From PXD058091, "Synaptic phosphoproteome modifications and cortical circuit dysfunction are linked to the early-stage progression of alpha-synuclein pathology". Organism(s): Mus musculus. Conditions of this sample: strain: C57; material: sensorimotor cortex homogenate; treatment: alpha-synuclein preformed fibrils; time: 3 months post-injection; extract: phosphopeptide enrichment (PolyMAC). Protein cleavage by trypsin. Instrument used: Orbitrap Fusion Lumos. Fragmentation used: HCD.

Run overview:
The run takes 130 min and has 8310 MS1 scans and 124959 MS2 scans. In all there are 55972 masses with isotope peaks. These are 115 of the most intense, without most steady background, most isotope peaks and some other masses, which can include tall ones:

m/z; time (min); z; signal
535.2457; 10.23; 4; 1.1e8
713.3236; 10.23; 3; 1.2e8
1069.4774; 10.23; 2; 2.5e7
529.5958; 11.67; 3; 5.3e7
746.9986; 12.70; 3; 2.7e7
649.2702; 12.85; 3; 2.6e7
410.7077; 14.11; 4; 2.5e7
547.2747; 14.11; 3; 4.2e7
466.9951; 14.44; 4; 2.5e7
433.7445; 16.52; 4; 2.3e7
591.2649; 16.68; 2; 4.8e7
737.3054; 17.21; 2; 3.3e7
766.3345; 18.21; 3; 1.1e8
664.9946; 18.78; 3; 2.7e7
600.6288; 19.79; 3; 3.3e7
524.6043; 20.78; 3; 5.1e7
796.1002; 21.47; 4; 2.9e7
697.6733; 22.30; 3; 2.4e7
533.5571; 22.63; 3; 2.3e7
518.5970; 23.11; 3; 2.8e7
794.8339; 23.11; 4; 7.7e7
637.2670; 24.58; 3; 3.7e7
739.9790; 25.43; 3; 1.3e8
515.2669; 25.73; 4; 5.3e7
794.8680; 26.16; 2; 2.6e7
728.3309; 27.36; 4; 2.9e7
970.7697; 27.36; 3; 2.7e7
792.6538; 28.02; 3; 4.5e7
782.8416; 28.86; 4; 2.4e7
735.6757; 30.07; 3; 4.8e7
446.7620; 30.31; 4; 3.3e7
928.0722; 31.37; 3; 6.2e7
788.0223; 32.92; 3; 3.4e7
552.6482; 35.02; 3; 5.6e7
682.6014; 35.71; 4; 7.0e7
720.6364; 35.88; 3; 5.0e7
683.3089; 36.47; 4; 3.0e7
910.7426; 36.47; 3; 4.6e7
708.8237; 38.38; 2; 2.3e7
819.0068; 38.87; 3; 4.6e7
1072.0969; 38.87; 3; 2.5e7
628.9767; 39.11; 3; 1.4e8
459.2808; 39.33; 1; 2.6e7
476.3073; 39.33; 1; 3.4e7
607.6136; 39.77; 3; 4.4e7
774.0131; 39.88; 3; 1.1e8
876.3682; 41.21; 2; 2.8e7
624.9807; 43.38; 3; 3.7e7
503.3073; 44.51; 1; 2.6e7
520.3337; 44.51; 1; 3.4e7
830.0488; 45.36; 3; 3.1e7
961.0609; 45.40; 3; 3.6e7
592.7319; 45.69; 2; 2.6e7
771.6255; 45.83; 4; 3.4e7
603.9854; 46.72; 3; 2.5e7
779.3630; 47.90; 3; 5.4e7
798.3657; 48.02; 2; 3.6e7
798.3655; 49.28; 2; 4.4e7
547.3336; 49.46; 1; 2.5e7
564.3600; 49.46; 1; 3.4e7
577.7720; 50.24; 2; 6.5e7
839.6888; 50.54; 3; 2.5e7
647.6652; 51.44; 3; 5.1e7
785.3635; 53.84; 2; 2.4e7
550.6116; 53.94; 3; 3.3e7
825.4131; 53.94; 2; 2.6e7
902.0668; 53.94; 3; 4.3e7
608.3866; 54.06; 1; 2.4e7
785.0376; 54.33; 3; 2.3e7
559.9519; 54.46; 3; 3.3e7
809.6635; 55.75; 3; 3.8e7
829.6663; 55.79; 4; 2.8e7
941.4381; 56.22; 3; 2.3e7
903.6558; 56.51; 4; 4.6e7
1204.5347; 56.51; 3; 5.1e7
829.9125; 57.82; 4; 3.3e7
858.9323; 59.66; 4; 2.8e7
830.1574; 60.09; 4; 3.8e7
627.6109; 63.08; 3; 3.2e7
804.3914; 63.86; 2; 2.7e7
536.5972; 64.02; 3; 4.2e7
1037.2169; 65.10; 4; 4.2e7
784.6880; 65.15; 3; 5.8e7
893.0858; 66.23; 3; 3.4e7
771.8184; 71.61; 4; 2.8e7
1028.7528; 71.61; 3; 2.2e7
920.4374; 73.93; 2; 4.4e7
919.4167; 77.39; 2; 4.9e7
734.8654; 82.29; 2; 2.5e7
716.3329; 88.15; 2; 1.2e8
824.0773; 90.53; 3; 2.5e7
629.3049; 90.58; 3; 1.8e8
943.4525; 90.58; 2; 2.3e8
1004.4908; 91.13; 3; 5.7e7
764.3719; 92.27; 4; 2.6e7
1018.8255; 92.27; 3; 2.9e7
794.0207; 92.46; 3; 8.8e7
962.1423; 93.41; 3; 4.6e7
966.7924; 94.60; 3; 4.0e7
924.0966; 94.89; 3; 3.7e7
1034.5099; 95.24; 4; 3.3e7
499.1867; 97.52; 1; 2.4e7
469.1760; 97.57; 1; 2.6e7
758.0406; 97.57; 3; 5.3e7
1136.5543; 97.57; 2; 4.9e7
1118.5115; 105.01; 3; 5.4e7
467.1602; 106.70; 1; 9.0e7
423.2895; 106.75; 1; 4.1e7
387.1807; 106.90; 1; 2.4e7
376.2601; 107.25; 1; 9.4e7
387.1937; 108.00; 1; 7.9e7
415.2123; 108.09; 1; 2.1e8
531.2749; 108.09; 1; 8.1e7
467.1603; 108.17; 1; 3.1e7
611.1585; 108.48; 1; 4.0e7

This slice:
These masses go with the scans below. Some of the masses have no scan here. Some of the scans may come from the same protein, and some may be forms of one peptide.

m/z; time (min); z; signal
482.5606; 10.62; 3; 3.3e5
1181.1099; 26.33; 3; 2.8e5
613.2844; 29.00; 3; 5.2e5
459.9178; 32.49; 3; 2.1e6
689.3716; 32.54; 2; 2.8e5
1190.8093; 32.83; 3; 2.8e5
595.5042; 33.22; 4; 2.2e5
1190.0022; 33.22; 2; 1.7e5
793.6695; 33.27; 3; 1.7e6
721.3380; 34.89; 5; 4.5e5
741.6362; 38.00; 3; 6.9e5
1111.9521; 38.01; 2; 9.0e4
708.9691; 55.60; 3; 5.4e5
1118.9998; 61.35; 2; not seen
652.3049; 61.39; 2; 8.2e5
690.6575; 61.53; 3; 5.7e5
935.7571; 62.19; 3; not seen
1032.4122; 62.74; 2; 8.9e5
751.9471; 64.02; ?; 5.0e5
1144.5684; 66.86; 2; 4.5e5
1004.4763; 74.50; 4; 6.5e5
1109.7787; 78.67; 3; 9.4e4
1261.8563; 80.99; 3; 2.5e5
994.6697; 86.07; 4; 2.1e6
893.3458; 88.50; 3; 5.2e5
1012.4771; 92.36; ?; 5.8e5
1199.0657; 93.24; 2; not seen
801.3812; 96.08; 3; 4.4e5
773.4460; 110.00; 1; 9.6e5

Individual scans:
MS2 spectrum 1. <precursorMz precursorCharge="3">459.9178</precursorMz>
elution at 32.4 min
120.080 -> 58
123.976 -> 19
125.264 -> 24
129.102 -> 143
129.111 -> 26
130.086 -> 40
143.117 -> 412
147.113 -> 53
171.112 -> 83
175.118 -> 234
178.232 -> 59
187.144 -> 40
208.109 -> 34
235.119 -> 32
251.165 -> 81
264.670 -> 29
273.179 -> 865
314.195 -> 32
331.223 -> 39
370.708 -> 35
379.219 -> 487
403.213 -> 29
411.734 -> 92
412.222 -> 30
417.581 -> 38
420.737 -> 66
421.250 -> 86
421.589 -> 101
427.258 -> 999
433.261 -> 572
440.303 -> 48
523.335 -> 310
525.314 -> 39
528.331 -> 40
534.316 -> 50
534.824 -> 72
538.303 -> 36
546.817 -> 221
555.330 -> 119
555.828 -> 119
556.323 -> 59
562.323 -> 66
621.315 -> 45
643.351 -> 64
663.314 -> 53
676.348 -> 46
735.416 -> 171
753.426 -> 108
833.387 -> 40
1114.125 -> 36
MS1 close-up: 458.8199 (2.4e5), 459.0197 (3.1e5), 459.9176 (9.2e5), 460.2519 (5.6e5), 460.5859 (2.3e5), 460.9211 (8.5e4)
Labelled peaks:
ion	m/z
y1	175.118
y2	331.223
y4++	273.179
y6++	379.219
y9+++	403.213
b2	171.112
b4	440.303
b5	621.315
b7	833.387
y2-NH3	314.195
y4-NH3	528.331
y4-NH3++	264.670
y5-NH3	643.351
y6-NH3++	370.708
y7-H3PO4++	420.737
y9-H3PO4++	555.330
b5-H3PO4	523.335
b7-H3PO4	735.416
a2	143.117
prec-H3PO4+++	427.258
y9-H3PO4++ isotope	555.828
Proposed peptides:
#1 GILRT(+79.97)PDTIRR - 99%
From: Clathrin heavy chain 1 (Cltc, Q68FD5)

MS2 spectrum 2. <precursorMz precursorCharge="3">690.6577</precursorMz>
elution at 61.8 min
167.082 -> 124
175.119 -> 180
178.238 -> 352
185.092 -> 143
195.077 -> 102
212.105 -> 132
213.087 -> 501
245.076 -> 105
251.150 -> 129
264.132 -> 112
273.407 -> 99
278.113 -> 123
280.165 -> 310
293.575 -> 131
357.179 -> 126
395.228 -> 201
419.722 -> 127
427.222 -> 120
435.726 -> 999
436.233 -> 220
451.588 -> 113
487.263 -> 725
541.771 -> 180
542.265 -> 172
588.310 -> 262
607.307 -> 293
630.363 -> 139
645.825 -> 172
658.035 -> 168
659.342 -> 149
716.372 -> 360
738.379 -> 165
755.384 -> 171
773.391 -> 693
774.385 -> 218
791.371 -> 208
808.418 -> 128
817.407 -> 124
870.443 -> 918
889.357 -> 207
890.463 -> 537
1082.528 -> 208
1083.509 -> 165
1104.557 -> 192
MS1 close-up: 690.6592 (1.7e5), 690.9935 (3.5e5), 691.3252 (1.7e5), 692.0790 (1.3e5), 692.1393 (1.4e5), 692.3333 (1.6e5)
Labelled peaks:
ion	m/z
y1	175.119
y5	487.263
y6	588.310
y7	659.342
y8	716.372
y9	773.391
y10	870.443
y10++	435.726
y12	1082.528
y12++	541.771
b4	427.222
b8	889.357
y9-H2O	755.384
b9-H3PO4	890.463
internal SP-H2O	167.082
internal SP	185.092
internal PGG	212.105
internal PD	213.087
internal PPTV	395.228
internal PPTVPD	607.307
Proposed peptides:
#1 ESPLS(+79.97)PPTVPDPGGATPGSAR - 60%
#2 ES(+79.97)PLSPPTVPDPGGATPGSAR - 25%
#3 ESPLSPPT(+79.97)VPDPGGATPGSAR - 15%
Same sequence; the site is what is uncertain.
From: Centrosomal protein of 170 kDa protein B (Cep170b, Q80U49)

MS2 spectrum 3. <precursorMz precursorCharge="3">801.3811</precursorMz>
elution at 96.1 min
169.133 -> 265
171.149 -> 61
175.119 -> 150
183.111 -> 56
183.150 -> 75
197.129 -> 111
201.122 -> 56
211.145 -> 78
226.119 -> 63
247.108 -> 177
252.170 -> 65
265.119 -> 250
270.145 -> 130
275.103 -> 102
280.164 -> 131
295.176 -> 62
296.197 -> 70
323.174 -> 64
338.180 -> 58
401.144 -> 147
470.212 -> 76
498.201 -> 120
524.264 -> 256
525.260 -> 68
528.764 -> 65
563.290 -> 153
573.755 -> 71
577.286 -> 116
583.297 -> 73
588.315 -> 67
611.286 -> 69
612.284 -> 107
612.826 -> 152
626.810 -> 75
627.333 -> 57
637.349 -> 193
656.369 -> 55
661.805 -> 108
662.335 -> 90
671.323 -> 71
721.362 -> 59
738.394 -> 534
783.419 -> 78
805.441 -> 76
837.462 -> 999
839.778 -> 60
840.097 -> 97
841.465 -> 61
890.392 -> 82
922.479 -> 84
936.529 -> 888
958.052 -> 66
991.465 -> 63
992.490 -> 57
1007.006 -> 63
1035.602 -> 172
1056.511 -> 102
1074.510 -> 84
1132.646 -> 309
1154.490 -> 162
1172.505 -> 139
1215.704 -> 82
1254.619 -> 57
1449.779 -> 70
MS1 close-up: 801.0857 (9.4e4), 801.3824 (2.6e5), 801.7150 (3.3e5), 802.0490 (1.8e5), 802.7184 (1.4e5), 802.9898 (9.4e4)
Labelled peaks:
ion	m/z
y1	175.119
y2	338.180
y3	524.264
y4	637.349
y5	738.394
y6	837.462
y7	936.529
y8	1035.602
y9	1132.646
y5-NH3	721.362
y10-H3PO4	1215.704
y12-H3PO4	1449.779
b2-H2O	275.103
b10-H3PO4	1172.505
a2	265.119
internal PV-CO	169.133
internal VT-H2O	183.111
internal PL-CO	183.150
internal PV	197.129
internal VT	201.122
internal PL	211.145
internal PVV	296.197
Proposed peptides:
#1 EYGS(+79.97)PLKAYT(+79.97)PVVVTLWYR - 95%
From: Cyclin-dependent kinase 11B (Cdk11b, P24788)

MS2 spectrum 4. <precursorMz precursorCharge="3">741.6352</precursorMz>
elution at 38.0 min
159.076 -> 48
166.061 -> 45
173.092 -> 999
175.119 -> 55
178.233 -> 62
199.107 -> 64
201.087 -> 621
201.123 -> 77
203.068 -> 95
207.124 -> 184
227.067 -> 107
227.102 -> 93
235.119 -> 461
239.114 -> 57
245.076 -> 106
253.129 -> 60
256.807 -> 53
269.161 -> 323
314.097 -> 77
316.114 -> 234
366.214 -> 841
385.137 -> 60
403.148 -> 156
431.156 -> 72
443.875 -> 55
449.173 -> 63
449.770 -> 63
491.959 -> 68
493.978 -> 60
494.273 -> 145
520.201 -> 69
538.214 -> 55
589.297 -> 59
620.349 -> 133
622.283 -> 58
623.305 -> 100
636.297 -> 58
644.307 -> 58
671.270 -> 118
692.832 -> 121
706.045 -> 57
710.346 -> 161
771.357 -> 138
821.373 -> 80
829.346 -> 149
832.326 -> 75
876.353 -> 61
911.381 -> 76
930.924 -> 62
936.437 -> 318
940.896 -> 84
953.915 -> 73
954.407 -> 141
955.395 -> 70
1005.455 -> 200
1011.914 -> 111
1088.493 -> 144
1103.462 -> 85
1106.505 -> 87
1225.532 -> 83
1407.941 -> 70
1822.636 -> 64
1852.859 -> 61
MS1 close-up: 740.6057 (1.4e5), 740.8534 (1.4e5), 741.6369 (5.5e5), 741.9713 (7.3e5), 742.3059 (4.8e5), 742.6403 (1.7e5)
Labelled peaks:
ion	m/z
y2	269.161
y3	366.214
y5	494.273
y6	623.305
y7	710.346
y9	936.437
y10	1103.462
y12++	671.270
y15++	829.346
y17++	954.407
y18++	1011.914
b2	201.087
b3	316.114
b4	403.148
y8-H2O	821.373
y10-H3PO4	1005.455
y11-H3PO4	1106.505
y12-H3PO4++	622.283
b4-H2O	385.137
a2	173.092
internal PE-CO	199.107
internal DS	203.068
internal PH-CO	207.124
internal ED-H2O	227.067
internal PE	227.102
internal PH	235.119
internal HT	239.114
internal ED	245.076
Proposed peptides:
#1 AEDSYTSQHTS(+79.97)PESEGAPHL - 95%
#2 AEDSYTSQHT(+79.97)SPESEGAPHL - 5%
Same sequence; the site is what is uncertain.
From: Epidermal growth factor receptor kinase substrate 8-like protein 2 (Eps8l2, Q99K30)

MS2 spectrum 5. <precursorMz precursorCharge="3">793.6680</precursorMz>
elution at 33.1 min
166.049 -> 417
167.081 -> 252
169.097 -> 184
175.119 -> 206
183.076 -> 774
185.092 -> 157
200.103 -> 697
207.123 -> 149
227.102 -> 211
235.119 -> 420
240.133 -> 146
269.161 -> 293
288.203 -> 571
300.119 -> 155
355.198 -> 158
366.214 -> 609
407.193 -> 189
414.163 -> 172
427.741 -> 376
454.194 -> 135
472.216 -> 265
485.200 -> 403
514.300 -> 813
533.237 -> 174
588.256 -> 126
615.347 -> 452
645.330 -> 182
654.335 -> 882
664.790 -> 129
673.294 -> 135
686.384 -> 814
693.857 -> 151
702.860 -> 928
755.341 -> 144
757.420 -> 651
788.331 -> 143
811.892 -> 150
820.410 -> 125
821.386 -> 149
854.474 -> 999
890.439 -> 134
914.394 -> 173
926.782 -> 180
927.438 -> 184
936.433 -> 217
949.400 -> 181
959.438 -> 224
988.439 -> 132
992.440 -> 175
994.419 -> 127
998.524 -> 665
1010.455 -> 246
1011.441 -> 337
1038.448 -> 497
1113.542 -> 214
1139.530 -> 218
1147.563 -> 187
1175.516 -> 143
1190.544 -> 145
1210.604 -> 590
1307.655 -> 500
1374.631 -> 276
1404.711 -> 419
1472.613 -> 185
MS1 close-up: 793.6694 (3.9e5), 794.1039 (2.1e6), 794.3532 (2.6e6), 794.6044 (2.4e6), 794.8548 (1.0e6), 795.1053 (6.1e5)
Against scan 4, this peptide measures about 156.10 Da heavier. Recurring here: that scan's y2, y3 and y9. Shifted by that mass: scan 4's b3 to 472.216 (b4 here).
Labelled peaks:
ion	m/z
y2	269.161
y3	366.214
y9	936.433
b4	472.216
b9	1038.448
b10	1175.516
b10++	588.256
y8-H2O	821.386
b12-H3PO4++	673.294
a9	1010.455
Proposed peptides:
#1 RAEDSYTSQHTS(+79.97)PESEGAPHL - 75%
#2 RAEDSYTSQHT(+79.97)SPESEGAPHL - 15%
Same sequence; the site is what is uncertain.
From: Epidermal growth factor receptor kinase substrate 8-like protein 2 (Eps8l2, Q99K30)

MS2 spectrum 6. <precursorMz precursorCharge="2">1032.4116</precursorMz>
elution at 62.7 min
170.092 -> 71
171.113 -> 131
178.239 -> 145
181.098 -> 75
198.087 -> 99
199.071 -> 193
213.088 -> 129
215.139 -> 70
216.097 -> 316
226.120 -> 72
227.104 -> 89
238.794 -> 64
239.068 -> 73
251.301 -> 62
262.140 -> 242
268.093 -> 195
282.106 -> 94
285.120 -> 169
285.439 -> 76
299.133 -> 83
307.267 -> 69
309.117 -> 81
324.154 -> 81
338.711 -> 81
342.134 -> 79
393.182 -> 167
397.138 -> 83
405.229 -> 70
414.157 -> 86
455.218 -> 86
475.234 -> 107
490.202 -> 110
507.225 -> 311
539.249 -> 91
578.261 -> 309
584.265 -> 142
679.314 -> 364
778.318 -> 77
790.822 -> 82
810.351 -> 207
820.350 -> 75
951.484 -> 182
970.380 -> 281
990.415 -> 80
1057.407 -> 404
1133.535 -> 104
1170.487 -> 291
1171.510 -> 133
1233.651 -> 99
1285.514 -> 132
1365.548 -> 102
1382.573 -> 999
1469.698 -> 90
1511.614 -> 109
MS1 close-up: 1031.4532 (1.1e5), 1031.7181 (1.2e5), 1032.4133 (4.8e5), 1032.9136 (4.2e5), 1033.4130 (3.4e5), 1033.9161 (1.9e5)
Labelled peaks:
ion	m/z
y2	262.140
y3	393.182
y4	507.225
y5	578.261
y6	679.314
y7	810.351
y8	970.380
y9	1057.407
y10	1170.487
y11	1285.514
y12	1382.573
y13	1511.614
b2	171.113
y4-NH3	490.202
y12-NH3	1365.548
y14-H3PO4++	790.822
b5-H3PO4	455.218
b6-H3PO4	584.265
internal SQ-H2O	198.087
internal PD	213.088
internal SQ	216.097
internal EP	227.104
Proposed peptides:
#1 GISQS(+79.97)EPDLSC(+57.02)MTANMDK - 75%
#2 GIS(+79.97)QSEPDLSC(+57.02)MTANMDK - 20%
Same sequence; the site is what is uncertain.
From: Voltage-dependent R-type calcium channel subunit alpha-1E (Cacna1e, Q61290)

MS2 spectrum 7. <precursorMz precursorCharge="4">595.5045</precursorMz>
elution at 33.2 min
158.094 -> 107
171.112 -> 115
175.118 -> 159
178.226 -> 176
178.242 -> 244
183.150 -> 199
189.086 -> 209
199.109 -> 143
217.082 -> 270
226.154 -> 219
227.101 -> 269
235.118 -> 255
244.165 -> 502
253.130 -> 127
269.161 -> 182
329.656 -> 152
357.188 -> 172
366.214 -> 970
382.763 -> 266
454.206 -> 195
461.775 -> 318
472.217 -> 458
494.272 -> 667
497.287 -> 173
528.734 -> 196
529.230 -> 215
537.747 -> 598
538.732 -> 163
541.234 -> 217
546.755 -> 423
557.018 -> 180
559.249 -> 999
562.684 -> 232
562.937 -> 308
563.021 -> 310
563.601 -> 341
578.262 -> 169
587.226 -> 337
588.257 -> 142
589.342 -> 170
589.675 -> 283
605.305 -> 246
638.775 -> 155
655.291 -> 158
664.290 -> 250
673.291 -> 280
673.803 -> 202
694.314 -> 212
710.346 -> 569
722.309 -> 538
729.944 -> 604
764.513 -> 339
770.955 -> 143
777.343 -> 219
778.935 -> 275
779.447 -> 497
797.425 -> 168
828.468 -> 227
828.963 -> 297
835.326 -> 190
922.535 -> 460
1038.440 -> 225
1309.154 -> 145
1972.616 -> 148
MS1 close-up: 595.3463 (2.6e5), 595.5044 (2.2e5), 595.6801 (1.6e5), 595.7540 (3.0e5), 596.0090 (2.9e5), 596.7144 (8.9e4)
Relative to scan 4, the neutral mass is about 156.11 Da heavier. Shared peaks include that scan's y2, y3, y5 and y7. Moved by the same mass: scan 4's b2 to 357.188 (b3 here), b3 to 472.217 (b4 here), b4 to 559.249 (b5 here).
Labelled peaks:
ion	m/z
y2	269.161
y3	366.214
y5	494.272
y7	710.346
b3	357.188
b4	472.217
b5	559.249
b6	722.309
b9	1038.440
b10++	588.257
b11++	638.775
b14++	835.326
y6-H2O	605.305
b4-H2O	454.206
b5-H2O	541.234
b12-H3PO4++	673.291
a6	694.314
Proposed peptides:
#1 RAEDSYTSQHTS(+79.97)PESEGAPHL - 95%
From: Epidermal growth factor receptor kinase substrate 8-like protein 2 (Eps8l2, Q99K30)

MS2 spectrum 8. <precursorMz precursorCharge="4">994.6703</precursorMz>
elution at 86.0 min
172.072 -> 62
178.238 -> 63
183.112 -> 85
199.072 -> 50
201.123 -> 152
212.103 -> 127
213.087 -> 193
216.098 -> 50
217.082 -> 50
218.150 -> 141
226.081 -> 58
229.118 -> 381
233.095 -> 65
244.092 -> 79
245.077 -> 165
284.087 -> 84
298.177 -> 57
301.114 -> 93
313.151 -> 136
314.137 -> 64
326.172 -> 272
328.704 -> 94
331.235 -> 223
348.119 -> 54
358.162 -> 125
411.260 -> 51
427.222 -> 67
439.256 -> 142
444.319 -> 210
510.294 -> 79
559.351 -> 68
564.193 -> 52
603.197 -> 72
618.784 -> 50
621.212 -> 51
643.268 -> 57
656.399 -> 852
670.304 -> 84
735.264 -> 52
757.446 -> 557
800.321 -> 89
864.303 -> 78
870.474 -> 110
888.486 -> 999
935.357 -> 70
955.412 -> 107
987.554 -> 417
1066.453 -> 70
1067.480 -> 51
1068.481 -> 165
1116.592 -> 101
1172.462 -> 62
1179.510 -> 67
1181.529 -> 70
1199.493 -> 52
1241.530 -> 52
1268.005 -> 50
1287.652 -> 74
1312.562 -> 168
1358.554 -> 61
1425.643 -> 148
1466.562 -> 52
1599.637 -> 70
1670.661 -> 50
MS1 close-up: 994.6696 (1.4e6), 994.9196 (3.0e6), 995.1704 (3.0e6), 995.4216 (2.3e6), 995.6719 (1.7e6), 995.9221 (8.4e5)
Labelled peaks:
ion	m/z
y2	218.150
y3	331.235
y4	444.319
y5	559.351
y6	656.399
y6++	328.704
y7	757.446
y8	888.486
y9	987.554
y10	1116.592
y12	1287.652
b2	229.118
b3	358.162
b6	670.304
b9	1067.480
b10	1181.529
b11	1312.562
b12	1425.643
y8-H2O	870.474
a2	201.123
internal GN	172.072
internal SE-H2O	199.072
internal PN	212.103
internal PD	213.087
internal NT	216.098
internal SE	217.082
internal NE-H2O	226.081
internal MT	233.095
internal NE	244.092
internal DE	245.077
internal EGN	301.114
internal PNT	313.151
internal TPD	314.137
internal PDI	326.172
internal TPDI	427.222
internal PDIL	439.256
internal PDILA	510.294
internal PYHNM	643.268
Proposed peptides:
#1 IDEPNTPYHNMIGDDEDAYS(+79.97)DSEGNEVMTPDILAK - 50%
#2 IDEPNTPYHNMIGDDEDAYSDS(+79.97)EGNEVMTPDILAK - 40%
#3 IDEPNTPYHNMIGDDEDAY(+79.97)SDSEGNEVMTPDILAK - 10%
Same sequence; the site is what is uncertain.
From: Protein phosphatase inhibitor 2 (Ppp1r2, Q9DCL8)

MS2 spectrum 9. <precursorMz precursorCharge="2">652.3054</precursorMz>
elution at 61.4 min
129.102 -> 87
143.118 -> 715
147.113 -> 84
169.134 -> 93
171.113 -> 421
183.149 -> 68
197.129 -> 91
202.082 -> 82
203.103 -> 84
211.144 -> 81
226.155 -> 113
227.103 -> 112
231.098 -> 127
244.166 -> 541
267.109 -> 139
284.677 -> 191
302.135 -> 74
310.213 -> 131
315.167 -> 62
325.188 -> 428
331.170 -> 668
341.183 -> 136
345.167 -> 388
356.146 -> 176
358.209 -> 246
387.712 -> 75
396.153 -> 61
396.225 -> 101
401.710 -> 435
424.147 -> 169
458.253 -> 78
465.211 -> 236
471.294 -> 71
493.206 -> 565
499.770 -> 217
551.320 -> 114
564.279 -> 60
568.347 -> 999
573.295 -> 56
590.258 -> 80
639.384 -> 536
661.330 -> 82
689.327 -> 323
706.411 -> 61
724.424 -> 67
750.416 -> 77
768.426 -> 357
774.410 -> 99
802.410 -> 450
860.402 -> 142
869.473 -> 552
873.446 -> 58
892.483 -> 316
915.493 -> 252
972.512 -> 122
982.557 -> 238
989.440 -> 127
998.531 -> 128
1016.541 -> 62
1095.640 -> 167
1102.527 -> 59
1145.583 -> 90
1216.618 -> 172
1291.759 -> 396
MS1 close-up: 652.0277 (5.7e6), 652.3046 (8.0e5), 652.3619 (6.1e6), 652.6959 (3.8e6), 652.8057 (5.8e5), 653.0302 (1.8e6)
Labelled peaks:
ion	m/z
y1	147.113
y7	860.402
y8	989.440
y9	1102.527
b2	202.082
b3	315.167
y1-H2O	129.102
Proposed peptides:
#1 NSLESYAFNMK - 90%
From: Heat shock cognate 71 kDa protein (Hspa8, P63017)
Looks chimeric with: VAPEEHPVLLTEAPLNPK (3+, m/z 652.03): b2 171.113, y2 244.166, y3 358.209, y4 471.294, y5 568.347, y6 639.384, y7 768.426, y8 869.473, b9 972.512, y9 982.557, y10 1095.640, y12 1291.759

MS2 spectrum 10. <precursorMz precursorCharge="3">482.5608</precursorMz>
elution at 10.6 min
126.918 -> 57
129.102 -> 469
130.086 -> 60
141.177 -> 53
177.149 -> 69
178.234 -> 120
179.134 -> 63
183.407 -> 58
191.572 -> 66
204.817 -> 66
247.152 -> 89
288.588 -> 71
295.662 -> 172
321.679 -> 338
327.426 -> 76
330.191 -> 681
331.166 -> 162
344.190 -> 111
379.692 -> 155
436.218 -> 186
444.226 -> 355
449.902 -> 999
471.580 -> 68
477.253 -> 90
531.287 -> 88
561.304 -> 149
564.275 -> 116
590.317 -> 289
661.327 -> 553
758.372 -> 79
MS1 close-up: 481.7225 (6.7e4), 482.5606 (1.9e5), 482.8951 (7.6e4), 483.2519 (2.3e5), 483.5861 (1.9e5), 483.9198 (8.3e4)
Labelled peaks:
ion	m/z
y4	436.218
y5	564.275
y6	661.327
y6++	331.166
y7	758.372
y7++	379.692
b5-H3PO4	590.317
b5-H3PO4++	295.662
b6-H3PO4++	344.190
prec-H3PO4+++	449.902
Proposed peptides:
#1 RLNHS(+79.97)PPQSSSR - 90%
From: RNA-binding protein 26 (Rbm26, Q6NZN0)

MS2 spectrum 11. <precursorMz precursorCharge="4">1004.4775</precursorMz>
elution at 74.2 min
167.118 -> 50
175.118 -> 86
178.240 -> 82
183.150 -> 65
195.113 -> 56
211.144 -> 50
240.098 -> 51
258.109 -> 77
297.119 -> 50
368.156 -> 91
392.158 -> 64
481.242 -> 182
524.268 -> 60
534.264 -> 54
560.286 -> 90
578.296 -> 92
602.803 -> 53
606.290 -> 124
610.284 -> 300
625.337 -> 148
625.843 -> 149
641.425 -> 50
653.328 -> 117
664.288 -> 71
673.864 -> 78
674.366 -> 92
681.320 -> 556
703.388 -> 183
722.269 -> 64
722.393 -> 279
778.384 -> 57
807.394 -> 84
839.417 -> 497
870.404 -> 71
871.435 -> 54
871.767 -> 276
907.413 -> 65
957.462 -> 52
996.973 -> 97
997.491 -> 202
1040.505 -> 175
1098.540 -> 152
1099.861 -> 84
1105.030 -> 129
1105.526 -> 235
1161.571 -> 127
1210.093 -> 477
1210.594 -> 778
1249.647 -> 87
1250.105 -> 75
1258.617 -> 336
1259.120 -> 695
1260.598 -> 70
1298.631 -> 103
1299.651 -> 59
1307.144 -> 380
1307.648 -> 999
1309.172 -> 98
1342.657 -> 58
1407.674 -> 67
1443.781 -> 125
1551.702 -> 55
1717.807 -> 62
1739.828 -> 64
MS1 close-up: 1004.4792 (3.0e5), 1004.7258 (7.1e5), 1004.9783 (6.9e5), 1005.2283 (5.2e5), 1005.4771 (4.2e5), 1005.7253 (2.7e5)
Labelled peaks:
ion	m/z
y1	175.118
y6	703.388
y17	1739.828
y17++	870.404
y19++	996.973
y20++	1040.505
y21++	1105.030
y22++	1161.571
y23++	1210.093
y24++	1258.617
y24+++	839.417
y25++	1307.144
y25+++	871.767
y26++	1342.657
y32+++	1098.540
b2	258.109
b6	722.269
y24-NH3++	1250.105
y25-NH3++	1298.631
b2-H2O	240.098
internal PPSAQ	481.242
internal PPLES	524.268
internal PPSAQE	610.284
y21++ isotope	1105.526
y23++ isotope	1210.594
y24++ isotope	1259.120
y25++ isotope	1307.648
Proposed peptides:
#1 EQTS(+79.97)PVPPSAQEAPPPLESPRPPGPPATSGC(+57.02)DLAGTWR - 75%
#2 EQT(+79.97)SPVPPSAQEAPPPLESPRPPGPPATSGC(+57.02)DLAGTWR - 10%
Same sequence; the site is what is uncertain.
From: Serine/threonine-protein kinase DCLK2 (Dclk2, Q6PGN3)

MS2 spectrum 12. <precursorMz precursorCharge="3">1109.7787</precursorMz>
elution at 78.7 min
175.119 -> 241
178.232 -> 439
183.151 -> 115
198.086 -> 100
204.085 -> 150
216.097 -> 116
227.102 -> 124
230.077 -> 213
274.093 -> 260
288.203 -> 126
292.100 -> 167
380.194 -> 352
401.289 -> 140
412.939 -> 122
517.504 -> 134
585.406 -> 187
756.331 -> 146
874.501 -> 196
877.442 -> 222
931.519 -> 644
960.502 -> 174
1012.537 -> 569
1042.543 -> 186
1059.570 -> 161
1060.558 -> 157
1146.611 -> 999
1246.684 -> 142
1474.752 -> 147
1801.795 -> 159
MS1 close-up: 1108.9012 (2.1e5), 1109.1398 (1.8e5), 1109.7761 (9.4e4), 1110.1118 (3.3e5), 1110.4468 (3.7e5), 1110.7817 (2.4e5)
Labelled peaks:
ion	m/z
y1	175.119
y2	288.203
y3	401.289
y5	585.406
y8	874.501
y9	931.519
y10	1059.570
y11	1146.611
y14	1474.752
y10-NH3	1042.543
internal SQ-H2O	198.086
internal SQ	216.097
internal ND	230.077
Proposed peptides:
#1 QNS(+79.97)LNDEC(+57.02)C(+57.02)QS(+79.97)DLEDNVSQGSSDALLLR - 90%
From: BTB/POZ domain-containing protein KCTD8 (Kctd8, Q50H33)

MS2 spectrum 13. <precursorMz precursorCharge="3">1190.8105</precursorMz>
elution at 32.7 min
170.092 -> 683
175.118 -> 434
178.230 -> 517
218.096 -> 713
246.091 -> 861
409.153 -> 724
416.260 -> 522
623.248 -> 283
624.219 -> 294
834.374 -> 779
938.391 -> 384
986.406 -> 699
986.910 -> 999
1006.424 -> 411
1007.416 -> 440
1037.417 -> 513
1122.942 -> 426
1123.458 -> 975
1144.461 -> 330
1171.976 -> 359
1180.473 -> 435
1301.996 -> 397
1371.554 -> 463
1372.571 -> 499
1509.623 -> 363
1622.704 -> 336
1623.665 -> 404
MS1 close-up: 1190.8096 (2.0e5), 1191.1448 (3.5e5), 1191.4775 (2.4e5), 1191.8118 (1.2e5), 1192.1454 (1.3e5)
Labelled peaks:
ion	m/z
y1	175.118
y8	1007.416
y9	1144.461
y13	1372.571
y14	1509.623
y16	1623.665
y18++	938.391
y19++	986.910
y20++	1037.417
y22++	1123.458
y23++	1180.473
b2	246.091
b3	409.153
y23-NH3++	1171.976
b27-H2O++	1301.996
a2	218.096
Proposed peptides:
#1 NMYSGGENVQMNGDTPHDGGHGGGGHGDC(+57.02)EELQ(+0.98)R - 40%
From: Electrogenic sodium bicarbonate cotransporter 1 (Slc4a4, O88343), if the peptide is right

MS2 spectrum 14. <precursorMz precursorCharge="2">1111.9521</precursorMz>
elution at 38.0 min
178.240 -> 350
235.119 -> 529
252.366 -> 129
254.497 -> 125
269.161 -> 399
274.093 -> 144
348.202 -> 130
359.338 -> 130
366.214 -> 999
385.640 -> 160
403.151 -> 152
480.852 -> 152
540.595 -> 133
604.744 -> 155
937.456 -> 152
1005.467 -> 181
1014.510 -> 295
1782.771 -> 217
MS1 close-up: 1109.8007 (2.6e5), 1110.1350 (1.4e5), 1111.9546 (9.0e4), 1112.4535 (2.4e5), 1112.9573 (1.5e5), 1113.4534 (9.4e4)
Labelled peaks:
ion	m/z
y2	269.161
y3	366.214
b4	403.151
y3-H2O	348.202
y10-H3PO4	1005.467
Proposed peptides:
#1 AEDSYTSQHTS(+79.97)PESEGAPHL - 35%
#2 AEDSYTSQHTSPES(+79.97)EGAPHL - 20%
Same sequence; the site is what is uncertain.
From: Epidermal growth factor receptor kinase substrate 8-like protein 2 (Eps8l2, Q99K30), if the peptide is right

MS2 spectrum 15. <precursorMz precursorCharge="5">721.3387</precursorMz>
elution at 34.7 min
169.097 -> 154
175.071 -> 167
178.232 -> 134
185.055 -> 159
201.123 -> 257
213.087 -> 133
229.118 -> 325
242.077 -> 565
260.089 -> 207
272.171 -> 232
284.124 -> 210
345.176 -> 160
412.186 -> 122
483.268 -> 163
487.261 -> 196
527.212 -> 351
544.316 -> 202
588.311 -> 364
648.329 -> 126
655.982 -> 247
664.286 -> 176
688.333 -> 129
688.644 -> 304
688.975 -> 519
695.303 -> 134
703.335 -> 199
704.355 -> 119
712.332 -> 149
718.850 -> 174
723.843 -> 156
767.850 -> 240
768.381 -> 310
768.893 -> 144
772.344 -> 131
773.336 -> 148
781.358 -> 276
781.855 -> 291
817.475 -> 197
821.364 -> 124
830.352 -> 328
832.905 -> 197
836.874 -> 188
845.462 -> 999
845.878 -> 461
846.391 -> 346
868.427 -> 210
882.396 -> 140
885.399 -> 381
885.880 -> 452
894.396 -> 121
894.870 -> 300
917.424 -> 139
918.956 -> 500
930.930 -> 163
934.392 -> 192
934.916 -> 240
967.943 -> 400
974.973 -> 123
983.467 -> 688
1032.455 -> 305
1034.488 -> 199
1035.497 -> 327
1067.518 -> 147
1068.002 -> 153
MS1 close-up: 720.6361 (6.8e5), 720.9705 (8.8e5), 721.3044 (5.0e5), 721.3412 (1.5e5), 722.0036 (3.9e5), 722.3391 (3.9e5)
Labelled peaks:
ion	m/z
y5	544.316
y17++	934.392
y19++	1032.455
y19+++	688.644
b5	483.268
b9	845.462
b19++	868.427
y13-H3PO4++	648.329
y17-H3PO4++	885.399
y19-H3PO4++	983.467
y21-H3PO4++	1067.518
internal PAD	284.124
internal PADGAD	527.212
y19+++ isotope	688.975
Proposed peptides:
#1 ASAPRPPPAPADGADPAPVEESEARPDGEGS(+79.97)PSKGR - 55%
From: Breakpoint cluster region protein (Bcr, Q6PAJ1), if the peptide is right

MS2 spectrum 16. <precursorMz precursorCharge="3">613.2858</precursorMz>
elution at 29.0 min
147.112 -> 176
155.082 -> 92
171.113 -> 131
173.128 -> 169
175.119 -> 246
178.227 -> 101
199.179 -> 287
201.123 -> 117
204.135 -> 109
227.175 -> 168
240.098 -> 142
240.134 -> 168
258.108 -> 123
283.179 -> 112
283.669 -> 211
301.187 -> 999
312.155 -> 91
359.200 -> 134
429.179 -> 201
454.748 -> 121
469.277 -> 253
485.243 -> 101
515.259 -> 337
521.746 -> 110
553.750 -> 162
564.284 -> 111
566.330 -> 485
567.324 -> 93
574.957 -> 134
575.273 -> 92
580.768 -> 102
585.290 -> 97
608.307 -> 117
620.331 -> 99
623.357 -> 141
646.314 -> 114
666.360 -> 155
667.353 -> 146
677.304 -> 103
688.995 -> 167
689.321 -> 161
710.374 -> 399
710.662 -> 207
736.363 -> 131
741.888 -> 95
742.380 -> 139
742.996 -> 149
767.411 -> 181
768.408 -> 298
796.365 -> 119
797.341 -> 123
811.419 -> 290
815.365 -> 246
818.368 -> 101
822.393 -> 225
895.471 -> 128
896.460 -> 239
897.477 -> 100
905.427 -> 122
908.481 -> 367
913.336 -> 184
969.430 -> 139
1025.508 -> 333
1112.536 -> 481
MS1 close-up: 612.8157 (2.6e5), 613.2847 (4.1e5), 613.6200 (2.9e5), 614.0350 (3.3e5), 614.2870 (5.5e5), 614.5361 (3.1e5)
Labelled peaks:
ion	m/z
y1	147.112
y2	204.135
y3	301.187
y5	469.277
y6	566.330
y6++	283.669
y7	623.357
y8	710.374
y9	811.419
y10	908.481
y10++	454.748
b2	258.108
y3-H2O	283.179
y15-H3PO4++	741.888
b2-H2O	240.098
b7-NH3	913.336
Proposed peptides:
#1 QES(+79.97)FTKEPTSGPPAPGK - 50%
#2 QESFT(+79.97)KEPTSGPPAPGK - 45%
Same sequence; the site is what is uncertain.
From: Centrosomal protein of 170 kDa protein B (Cep170b, Q80U49)

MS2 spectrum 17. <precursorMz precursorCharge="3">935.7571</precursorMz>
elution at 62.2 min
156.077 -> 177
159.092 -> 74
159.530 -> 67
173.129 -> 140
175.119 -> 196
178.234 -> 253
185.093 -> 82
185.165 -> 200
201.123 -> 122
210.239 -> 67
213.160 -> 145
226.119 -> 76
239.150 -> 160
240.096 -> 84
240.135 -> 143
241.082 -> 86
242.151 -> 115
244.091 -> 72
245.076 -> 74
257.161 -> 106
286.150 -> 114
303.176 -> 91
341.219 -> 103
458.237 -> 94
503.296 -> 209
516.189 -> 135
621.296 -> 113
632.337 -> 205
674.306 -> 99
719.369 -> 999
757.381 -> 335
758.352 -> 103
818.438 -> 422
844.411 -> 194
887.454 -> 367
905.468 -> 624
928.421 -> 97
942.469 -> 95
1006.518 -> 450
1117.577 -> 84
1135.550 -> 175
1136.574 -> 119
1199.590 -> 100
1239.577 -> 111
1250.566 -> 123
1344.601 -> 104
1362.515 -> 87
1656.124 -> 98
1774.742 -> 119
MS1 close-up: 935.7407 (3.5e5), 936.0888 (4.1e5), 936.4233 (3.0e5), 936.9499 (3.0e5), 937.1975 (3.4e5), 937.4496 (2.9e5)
Labelled peaks:
ion	m/z
y1	175.119
y2	303.176
y4	503.296
y5	632.337
y6	719.369
y7	818.438
y8	905.468
y9	1006.518
y10	1135.550
b2	213.160
b3	341.219
y2-NH3	286.150
y8-H2O	887.454
y12-H2O++	674.306
y24-H2O++	1344.601
a2	185.165
internal SL-CO	173.129
internal SL	201.123
internal LQ	242.151
internal DE	245.076
internal QK	257.161
Proposed peptides:
#1 VLQKPS(+79.97)VFGSDSDDDETSVSESLQR - 55%
#2 VLQKPSVFGS(+79.97)DSDDDETSVSESLQR - 20%
#3 VLQKPSVFGSDS(+79.97)DDDETSVSESLQR - 20%
Same sequence; the site is what is uncertain.
From: Nuclear speckle splicing regulatory protein 1 (Nsrp1, Q5NCR9)

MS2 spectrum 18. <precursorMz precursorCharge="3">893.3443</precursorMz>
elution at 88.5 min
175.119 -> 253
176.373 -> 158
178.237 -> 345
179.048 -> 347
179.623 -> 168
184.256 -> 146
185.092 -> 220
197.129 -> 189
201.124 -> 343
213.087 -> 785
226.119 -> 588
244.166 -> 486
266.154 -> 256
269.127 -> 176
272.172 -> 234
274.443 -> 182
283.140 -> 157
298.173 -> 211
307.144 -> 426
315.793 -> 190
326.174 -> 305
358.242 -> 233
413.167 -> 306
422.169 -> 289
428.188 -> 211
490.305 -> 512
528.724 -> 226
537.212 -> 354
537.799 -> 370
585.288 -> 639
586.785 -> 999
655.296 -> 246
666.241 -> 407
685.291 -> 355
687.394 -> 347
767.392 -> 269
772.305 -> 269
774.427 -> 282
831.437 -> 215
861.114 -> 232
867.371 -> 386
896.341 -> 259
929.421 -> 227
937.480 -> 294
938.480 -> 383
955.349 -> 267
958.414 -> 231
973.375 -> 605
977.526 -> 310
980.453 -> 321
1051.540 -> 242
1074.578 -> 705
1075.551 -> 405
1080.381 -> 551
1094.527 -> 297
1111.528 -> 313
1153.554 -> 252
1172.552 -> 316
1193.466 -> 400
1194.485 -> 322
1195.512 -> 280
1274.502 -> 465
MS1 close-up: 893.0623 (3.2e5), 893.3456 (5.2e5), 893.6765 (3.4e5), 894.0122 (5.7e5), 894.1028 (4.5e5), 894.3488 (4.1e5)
Labelled peaks:
ion	m/z
y1	179.048
y2	307.144
y3	422.169
y5	666.241
y7	896.341
b4	269.127
b8	685.291
b11	973.375
b14	1274.502
y9-H3PO4	1080.381
y10-H3PO4	1193.466
b11-H2O	955.349
Proposed peptides:
#1 GGPGPGMMC(+57.02)GAVSDLLS(+79.97)DTEEDDKC(+57.02) - 85%
From: a variant or close relative of Voltage-dependent R-type calcium channel subunit alpha-1E (Cacna1e, Q61290)

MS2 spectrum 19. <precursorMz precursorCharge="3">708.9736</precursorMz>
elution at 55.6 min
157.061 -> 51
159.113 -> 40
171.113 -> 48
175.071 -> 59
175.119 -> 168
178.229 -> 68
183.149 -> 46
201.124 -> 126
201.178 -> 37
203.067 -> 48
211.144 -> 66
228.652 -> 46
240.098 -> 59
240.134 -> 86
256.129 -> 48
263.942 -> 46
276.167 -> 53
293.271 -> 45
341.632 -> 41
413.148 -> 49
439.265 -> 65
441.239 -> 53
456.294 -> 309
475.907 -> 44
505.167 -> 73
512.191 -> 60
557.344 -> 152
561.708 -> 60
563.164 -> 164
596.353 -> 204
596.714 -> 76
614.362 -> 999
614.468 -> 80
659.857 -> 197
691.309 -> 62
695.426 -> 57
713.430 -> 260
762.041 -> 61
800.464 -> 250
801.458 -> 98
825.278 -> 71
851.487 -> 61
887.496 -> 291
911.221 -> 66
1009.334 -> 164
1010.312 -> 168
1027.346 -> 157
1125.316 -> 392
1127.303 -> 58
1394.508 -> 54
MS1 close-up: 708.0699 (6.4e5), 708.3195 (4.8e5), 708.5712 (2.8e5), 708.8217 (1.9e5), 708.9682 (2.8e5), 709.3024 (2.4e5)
Labelled peaks:
ion	m/z
y1	175.119
y4	456.294
y4++	228.652
y5	557.344
y6	614.362
y7	713.430
y8	800.464
y9	887.496
b2	203.067
b7	911.221
b9	1125.316
b9++	563.164
y4-NH3	439.265
y6-H2O	596.353
y7-H2O	695.426
b9-H3PO4	1027.346
a2	175.071
internal PL-CO	183.149
internal IS	201.124
internal PL	211.144
internal GTP	256.129
internal HC(+57.02)VD	512.191
Proposed peptides:
#1 DSS(+79.97)DEHC(+57.02)VDISSVGTPLAR - 80%
#2 DS(+79.97)SDEHC(+57.02)VDISSVGTPLAR - 5%
Same sequence; the site is what is uncertain.
From: Voltage-dependent R-type calcium channel subunit alpha-1E (Cacna1e, Q61290)

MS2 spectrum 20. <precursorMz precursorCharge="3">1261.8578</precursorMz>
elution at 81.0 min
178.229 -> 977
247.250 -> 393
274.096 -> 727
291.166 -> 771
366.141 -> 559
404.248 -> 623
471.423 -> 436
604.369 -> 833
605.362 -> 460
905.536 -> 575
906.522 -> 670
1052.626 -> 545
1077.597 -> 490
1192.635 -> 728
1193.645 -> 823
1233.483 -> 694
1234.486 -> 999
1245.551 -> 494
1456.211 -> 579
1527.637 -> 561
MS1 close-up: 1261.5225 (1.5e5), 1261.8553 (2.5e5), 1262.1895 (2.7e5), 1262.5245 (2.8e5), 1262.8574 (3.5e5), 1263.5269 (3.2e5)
Labelled peaks:
ion	m/z
y3	291.166
y4	404.248
y6	604.369
y9	905.536
y11	1077.597
y12	1192.635
b12	1233.483
y12 isotope	1193.645
b12 isotope	1234.486
Proposed peptides:
#1 SADEC(+57.02)DGGSTPRPPEDS(+79.97)LS(+79.97)GDSDVDTASTISLLSGK - 10%
#2 SADEC(+57.02)DGGSTPRPPEDSLS(+79.97)GDS(+79.97)DVDTASTISLLSGK - 10%
#3 SADEC(+57.02)DGGSTPRPPEDS(+79.97)LSGDS(+79.97)DVDTASTISLLSGK - 10%
Same sequence; the site is what is uncertain.
From: Centrosomal protein of 170 kDa protein B (Cep170b, Q80U49), if the peptide is right

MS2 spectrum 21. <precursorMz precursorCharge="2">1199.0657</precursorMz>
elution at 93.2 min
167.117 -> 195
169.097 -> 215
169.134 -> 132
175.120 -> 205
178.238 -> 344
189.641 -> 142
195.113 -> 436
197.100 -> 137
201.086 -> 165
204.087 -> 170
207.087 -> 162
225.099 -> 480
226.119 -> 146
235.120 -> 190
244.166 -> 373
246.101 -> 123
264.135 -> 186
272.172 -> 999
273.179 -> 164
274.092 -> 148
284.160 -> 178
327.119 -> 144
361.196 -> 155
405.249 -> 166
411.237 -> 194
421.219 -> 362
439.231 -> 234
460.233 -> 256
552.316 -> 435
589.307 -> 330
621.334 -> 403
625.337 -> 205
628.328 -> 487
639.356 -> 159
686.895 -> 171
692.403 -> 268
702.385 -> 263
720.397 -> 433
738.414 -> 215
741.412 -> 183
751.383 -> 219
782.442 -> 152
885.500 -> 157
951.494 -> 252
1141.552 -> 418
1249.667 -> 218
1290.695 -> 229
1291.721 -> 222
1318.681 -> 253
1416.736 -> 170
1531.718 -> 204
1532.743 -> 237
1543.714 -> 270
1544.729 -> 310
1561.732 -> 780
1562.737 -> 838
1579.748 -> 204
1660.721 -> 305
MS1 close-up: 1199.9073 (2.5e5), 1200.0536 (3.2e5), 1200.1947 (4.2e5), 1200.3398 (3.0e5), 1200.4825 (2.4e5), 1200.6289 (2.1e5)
Labelled peaks:
ion	m/z
y1	175.120
y2	272.172
b2	225.099
b4	439.231
b5	552.316
b6	639.356
b7	738.414
y15-H3PO4	1561.732
b2-H2O	207.087
b4-H2O	421.219
b6-H2O	621.334
b7-H2O	720.397
a4	411.237
internal SVP	284.160
y15-H3PO4 isotope	1562.737
Proposed peptides:
#1 HSTLLSVPDSTLASMFSPSS(+79.97)PR - 65%
#2 HSTLLSVPDSTLASMFS(+79.97)PSSPR - 10%
#3 HSTLLSVPDSTLAS(+79.97)MFSPSSPR - 5%
#4 HSTLLSVPDSTLASMFSPS(+79.97)SPR - 5%
Same sequence; the site is what is uncertain.
From: BTB/POZ domain-containing protein KCTD8 (Kctd8, Q50H33)

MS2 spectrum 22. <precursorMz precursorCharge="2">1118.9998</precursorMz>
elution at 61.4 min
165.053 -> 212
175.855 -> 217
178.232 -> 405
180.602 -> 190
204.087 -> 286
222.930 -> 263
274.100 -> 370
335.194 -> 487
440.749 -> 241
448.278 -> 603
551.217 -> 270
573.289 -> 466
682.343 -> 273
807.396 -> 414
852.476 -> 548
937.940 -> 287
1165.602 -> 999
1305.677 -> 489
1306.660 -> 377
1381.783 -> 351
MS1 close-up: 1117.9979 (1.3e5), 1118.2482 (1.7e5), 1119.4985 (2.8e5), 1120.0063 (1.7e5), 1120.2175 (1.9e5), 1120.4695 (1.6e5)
Labelled peaks:
ion	m/z
y3	335.194
y4	448.278
y8	852.476
y11	1165.602
y13-H3PO4	1305.677
Proposed peptides:
#1 AASADSTTEGT(+79.97)PTDGFTVLSTK - 55%
From: Core histone macro-H2A.1 (Macroh2a1, Q9QZQ8), if the peptide is right

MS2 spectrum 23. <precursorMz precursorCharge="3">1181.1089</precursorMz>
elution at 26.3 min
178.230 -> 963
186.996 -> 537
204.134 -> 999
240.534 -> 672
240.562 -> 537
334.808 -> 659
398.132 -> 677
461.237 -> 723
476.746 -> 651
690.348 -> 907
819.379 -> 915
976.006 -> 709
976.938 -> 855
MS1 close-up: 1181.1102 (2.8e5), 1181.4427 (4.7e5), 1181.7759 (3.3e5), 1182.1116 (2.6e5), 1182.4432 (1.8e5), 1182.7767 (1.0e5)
Labelled peaks:
ion	m/z
y2	204.134
y4	461.237
y7	690.348
y8	819.379
b5-H2O	398.132
Proposed peptides:
#1 EGGGDSSASSPTEEEQEQGEMSAC(+57.02)S(+79.97)DEGTAQEGK - 15%
#2 EGGGDSSASS(+79.97)PTEEEQEQGEMSAC(+57.02)SDEGTAQEGK - 15%
#3 EGGGDSSASSPTEEEQEQGEMS(+79.97)AC(+57.02)SDEGTAQEGK - 15%
Same sequence; the site is what is uncertain.
From: MARCKS-related protein (Marcksl1, P28667), if the peptide is right

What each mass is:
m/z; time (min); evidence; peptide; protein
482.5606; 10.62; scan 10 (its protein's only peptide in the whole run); RLNHS(+79.97)PPQSSSR; Rbm26 (rests on one peptide)
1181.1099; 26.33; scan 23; EGGGDSSASSPTEEEQEQGEMSAC(+57.02)S(+79.97)DEGTAQEGK (only a guess); Marcksl1, if the peptide is right
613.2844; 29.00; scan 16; QES(+79.97)FTKEPTSGPPAPGK (site uncertain); Cep170b
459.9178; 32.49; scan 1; GILRT(+79.97)PDTIRR; Cltc
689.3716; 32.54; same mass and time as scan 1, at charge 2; GILRT(+79.97)PDTIRR; Cltc
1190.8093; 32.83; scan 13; NMYSGGENVQMNGDTPHDGGHGGGGHGDC(+57.02)EELQ(+0.98)R (only a guess); Slc4a4, if the peptide is right
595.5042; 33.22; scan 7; RAEDSYTSQHTS(+79.97)PESEGAPHL; Eps8l2
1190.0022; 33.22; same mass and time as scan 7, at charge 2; RAEDSYTSQHTS(+79.97)PESEGAPHL; Eps8l2
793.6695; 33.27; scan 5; RAEDSYTSQHTS(+79.97)PESEGAPHL (site uncertain); Eps8l2
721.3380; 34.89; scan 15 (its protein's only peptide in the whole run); ASAPRPPPAPADGADPAPVEESEARPDGEGS(+79.97)PSKGR (uncertain); Bcr, if the peptide is right (rests on one peptide)
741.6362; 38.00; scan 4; AEDSYTSQHTS(+79.97)PESEGAPHL (site uncertain); Eps8l2
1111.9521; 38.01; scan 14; AEDSYTSQHTS(+79.97)PESEGAPHL (only a guess); Eps8l2, if the peptide is right
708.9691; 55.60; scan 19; DSS(+79.97)DEHC(+57.02)VDISSVGTPLAR (site uncertain); Cacna1e
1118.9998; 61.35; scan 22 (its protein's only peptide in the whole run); AASADSTTEGT(+79.97)PTDGFTVLSTK (uncertain); Macroh2a1, if the peptide is right (rests on one peptide)
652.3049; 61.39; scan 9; NSLESYAFNMK; Hspa8
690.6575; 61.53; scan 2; ESPLS(+79.97)PPTVPDPGGATPGSAR (site uncertain); Cep170b
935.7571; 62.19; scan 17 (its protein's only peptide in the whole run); VLQKPS(+79.97)VFGSDSDDDETSVSESLQR (site uncertain); Nsrp1 (rests on one peptide)
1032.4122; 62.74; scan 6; GISQS(+79.97)EPDLSC(+57.02)MTANMDK (site uncertain); Cacna1e
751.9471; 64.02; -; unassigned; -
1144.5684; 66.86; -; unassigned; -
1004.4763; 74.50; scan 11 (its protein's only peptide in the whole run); EQTS(+79.97)PVPPSAQEAPPPLESPRPPGPPATSGC(+57.02)DLAGTWR (site uncertain); Dclk2 (rests on one peptide)
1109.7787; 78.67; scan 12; QNS(+79.97)LNDEC(+57.02)C(+57.02)QS(+79.97)DLEDNVSQGSSDALLLR; Kctd8
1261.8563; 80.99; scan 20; SADEC(+57.02)DGGSTPRPPEDS(+79.97)LS(+79.97)GDSDVDTASTISLLSGK (only a guess); Cep170b, if the peptide is right
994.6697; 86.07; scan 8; IDEPNTPYHNMIGDDEDAYS(+79.97)DSEGNEVMTPDILAK (site uncertain); Ppp1r2
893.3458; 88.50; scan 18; GGPGPGMMC(+57.02)GAVSDLLS(+79.97)DTEEDDKC(+57.02); a variant or close relative of Cacna1e
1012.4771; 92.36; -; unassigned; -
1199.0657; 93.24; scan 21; HSTLLSVPDSTLASMFSPSS(+79.97)PR (site uncertain); Kctd8
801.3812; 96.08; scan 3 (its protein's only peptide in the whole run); EYGS(+79.97)PLKAYT(+79.97)PVVVTLWYR; Cdk11b (rests on one peptide)
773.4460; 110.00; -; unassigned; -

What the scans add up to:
- Scans 2 and 16: 2 peptides of Centrosomal protein of 170 kDa protein B (Cep170b, Q80U49). These scans cover residues 860-876 and 977-997 of its 1574 residues. Scan 20 may belong here too.
- Scans 4, 5 and 7: 2 peptides of Epidermal growth factor receptor kinase substrate 8-like protein 2 (Eps8l2, Q99K30). These scans cover residues 709-729 of its 729 residues. Scan 14 may belong here too.
- Scans 6, 18 and 19: 3 peptides of Voltage-dependent R-type calcium channel subunit alpha-1E (Cacna1e, Q61290) or of its close relatives.
- Scans 12 and 21: 2 peptides of BTB/POZ domain-containing protein KCTD8 (Kctd8, Q50H33). These scans cover residues 59-80 and 153-180 of its 476 residues.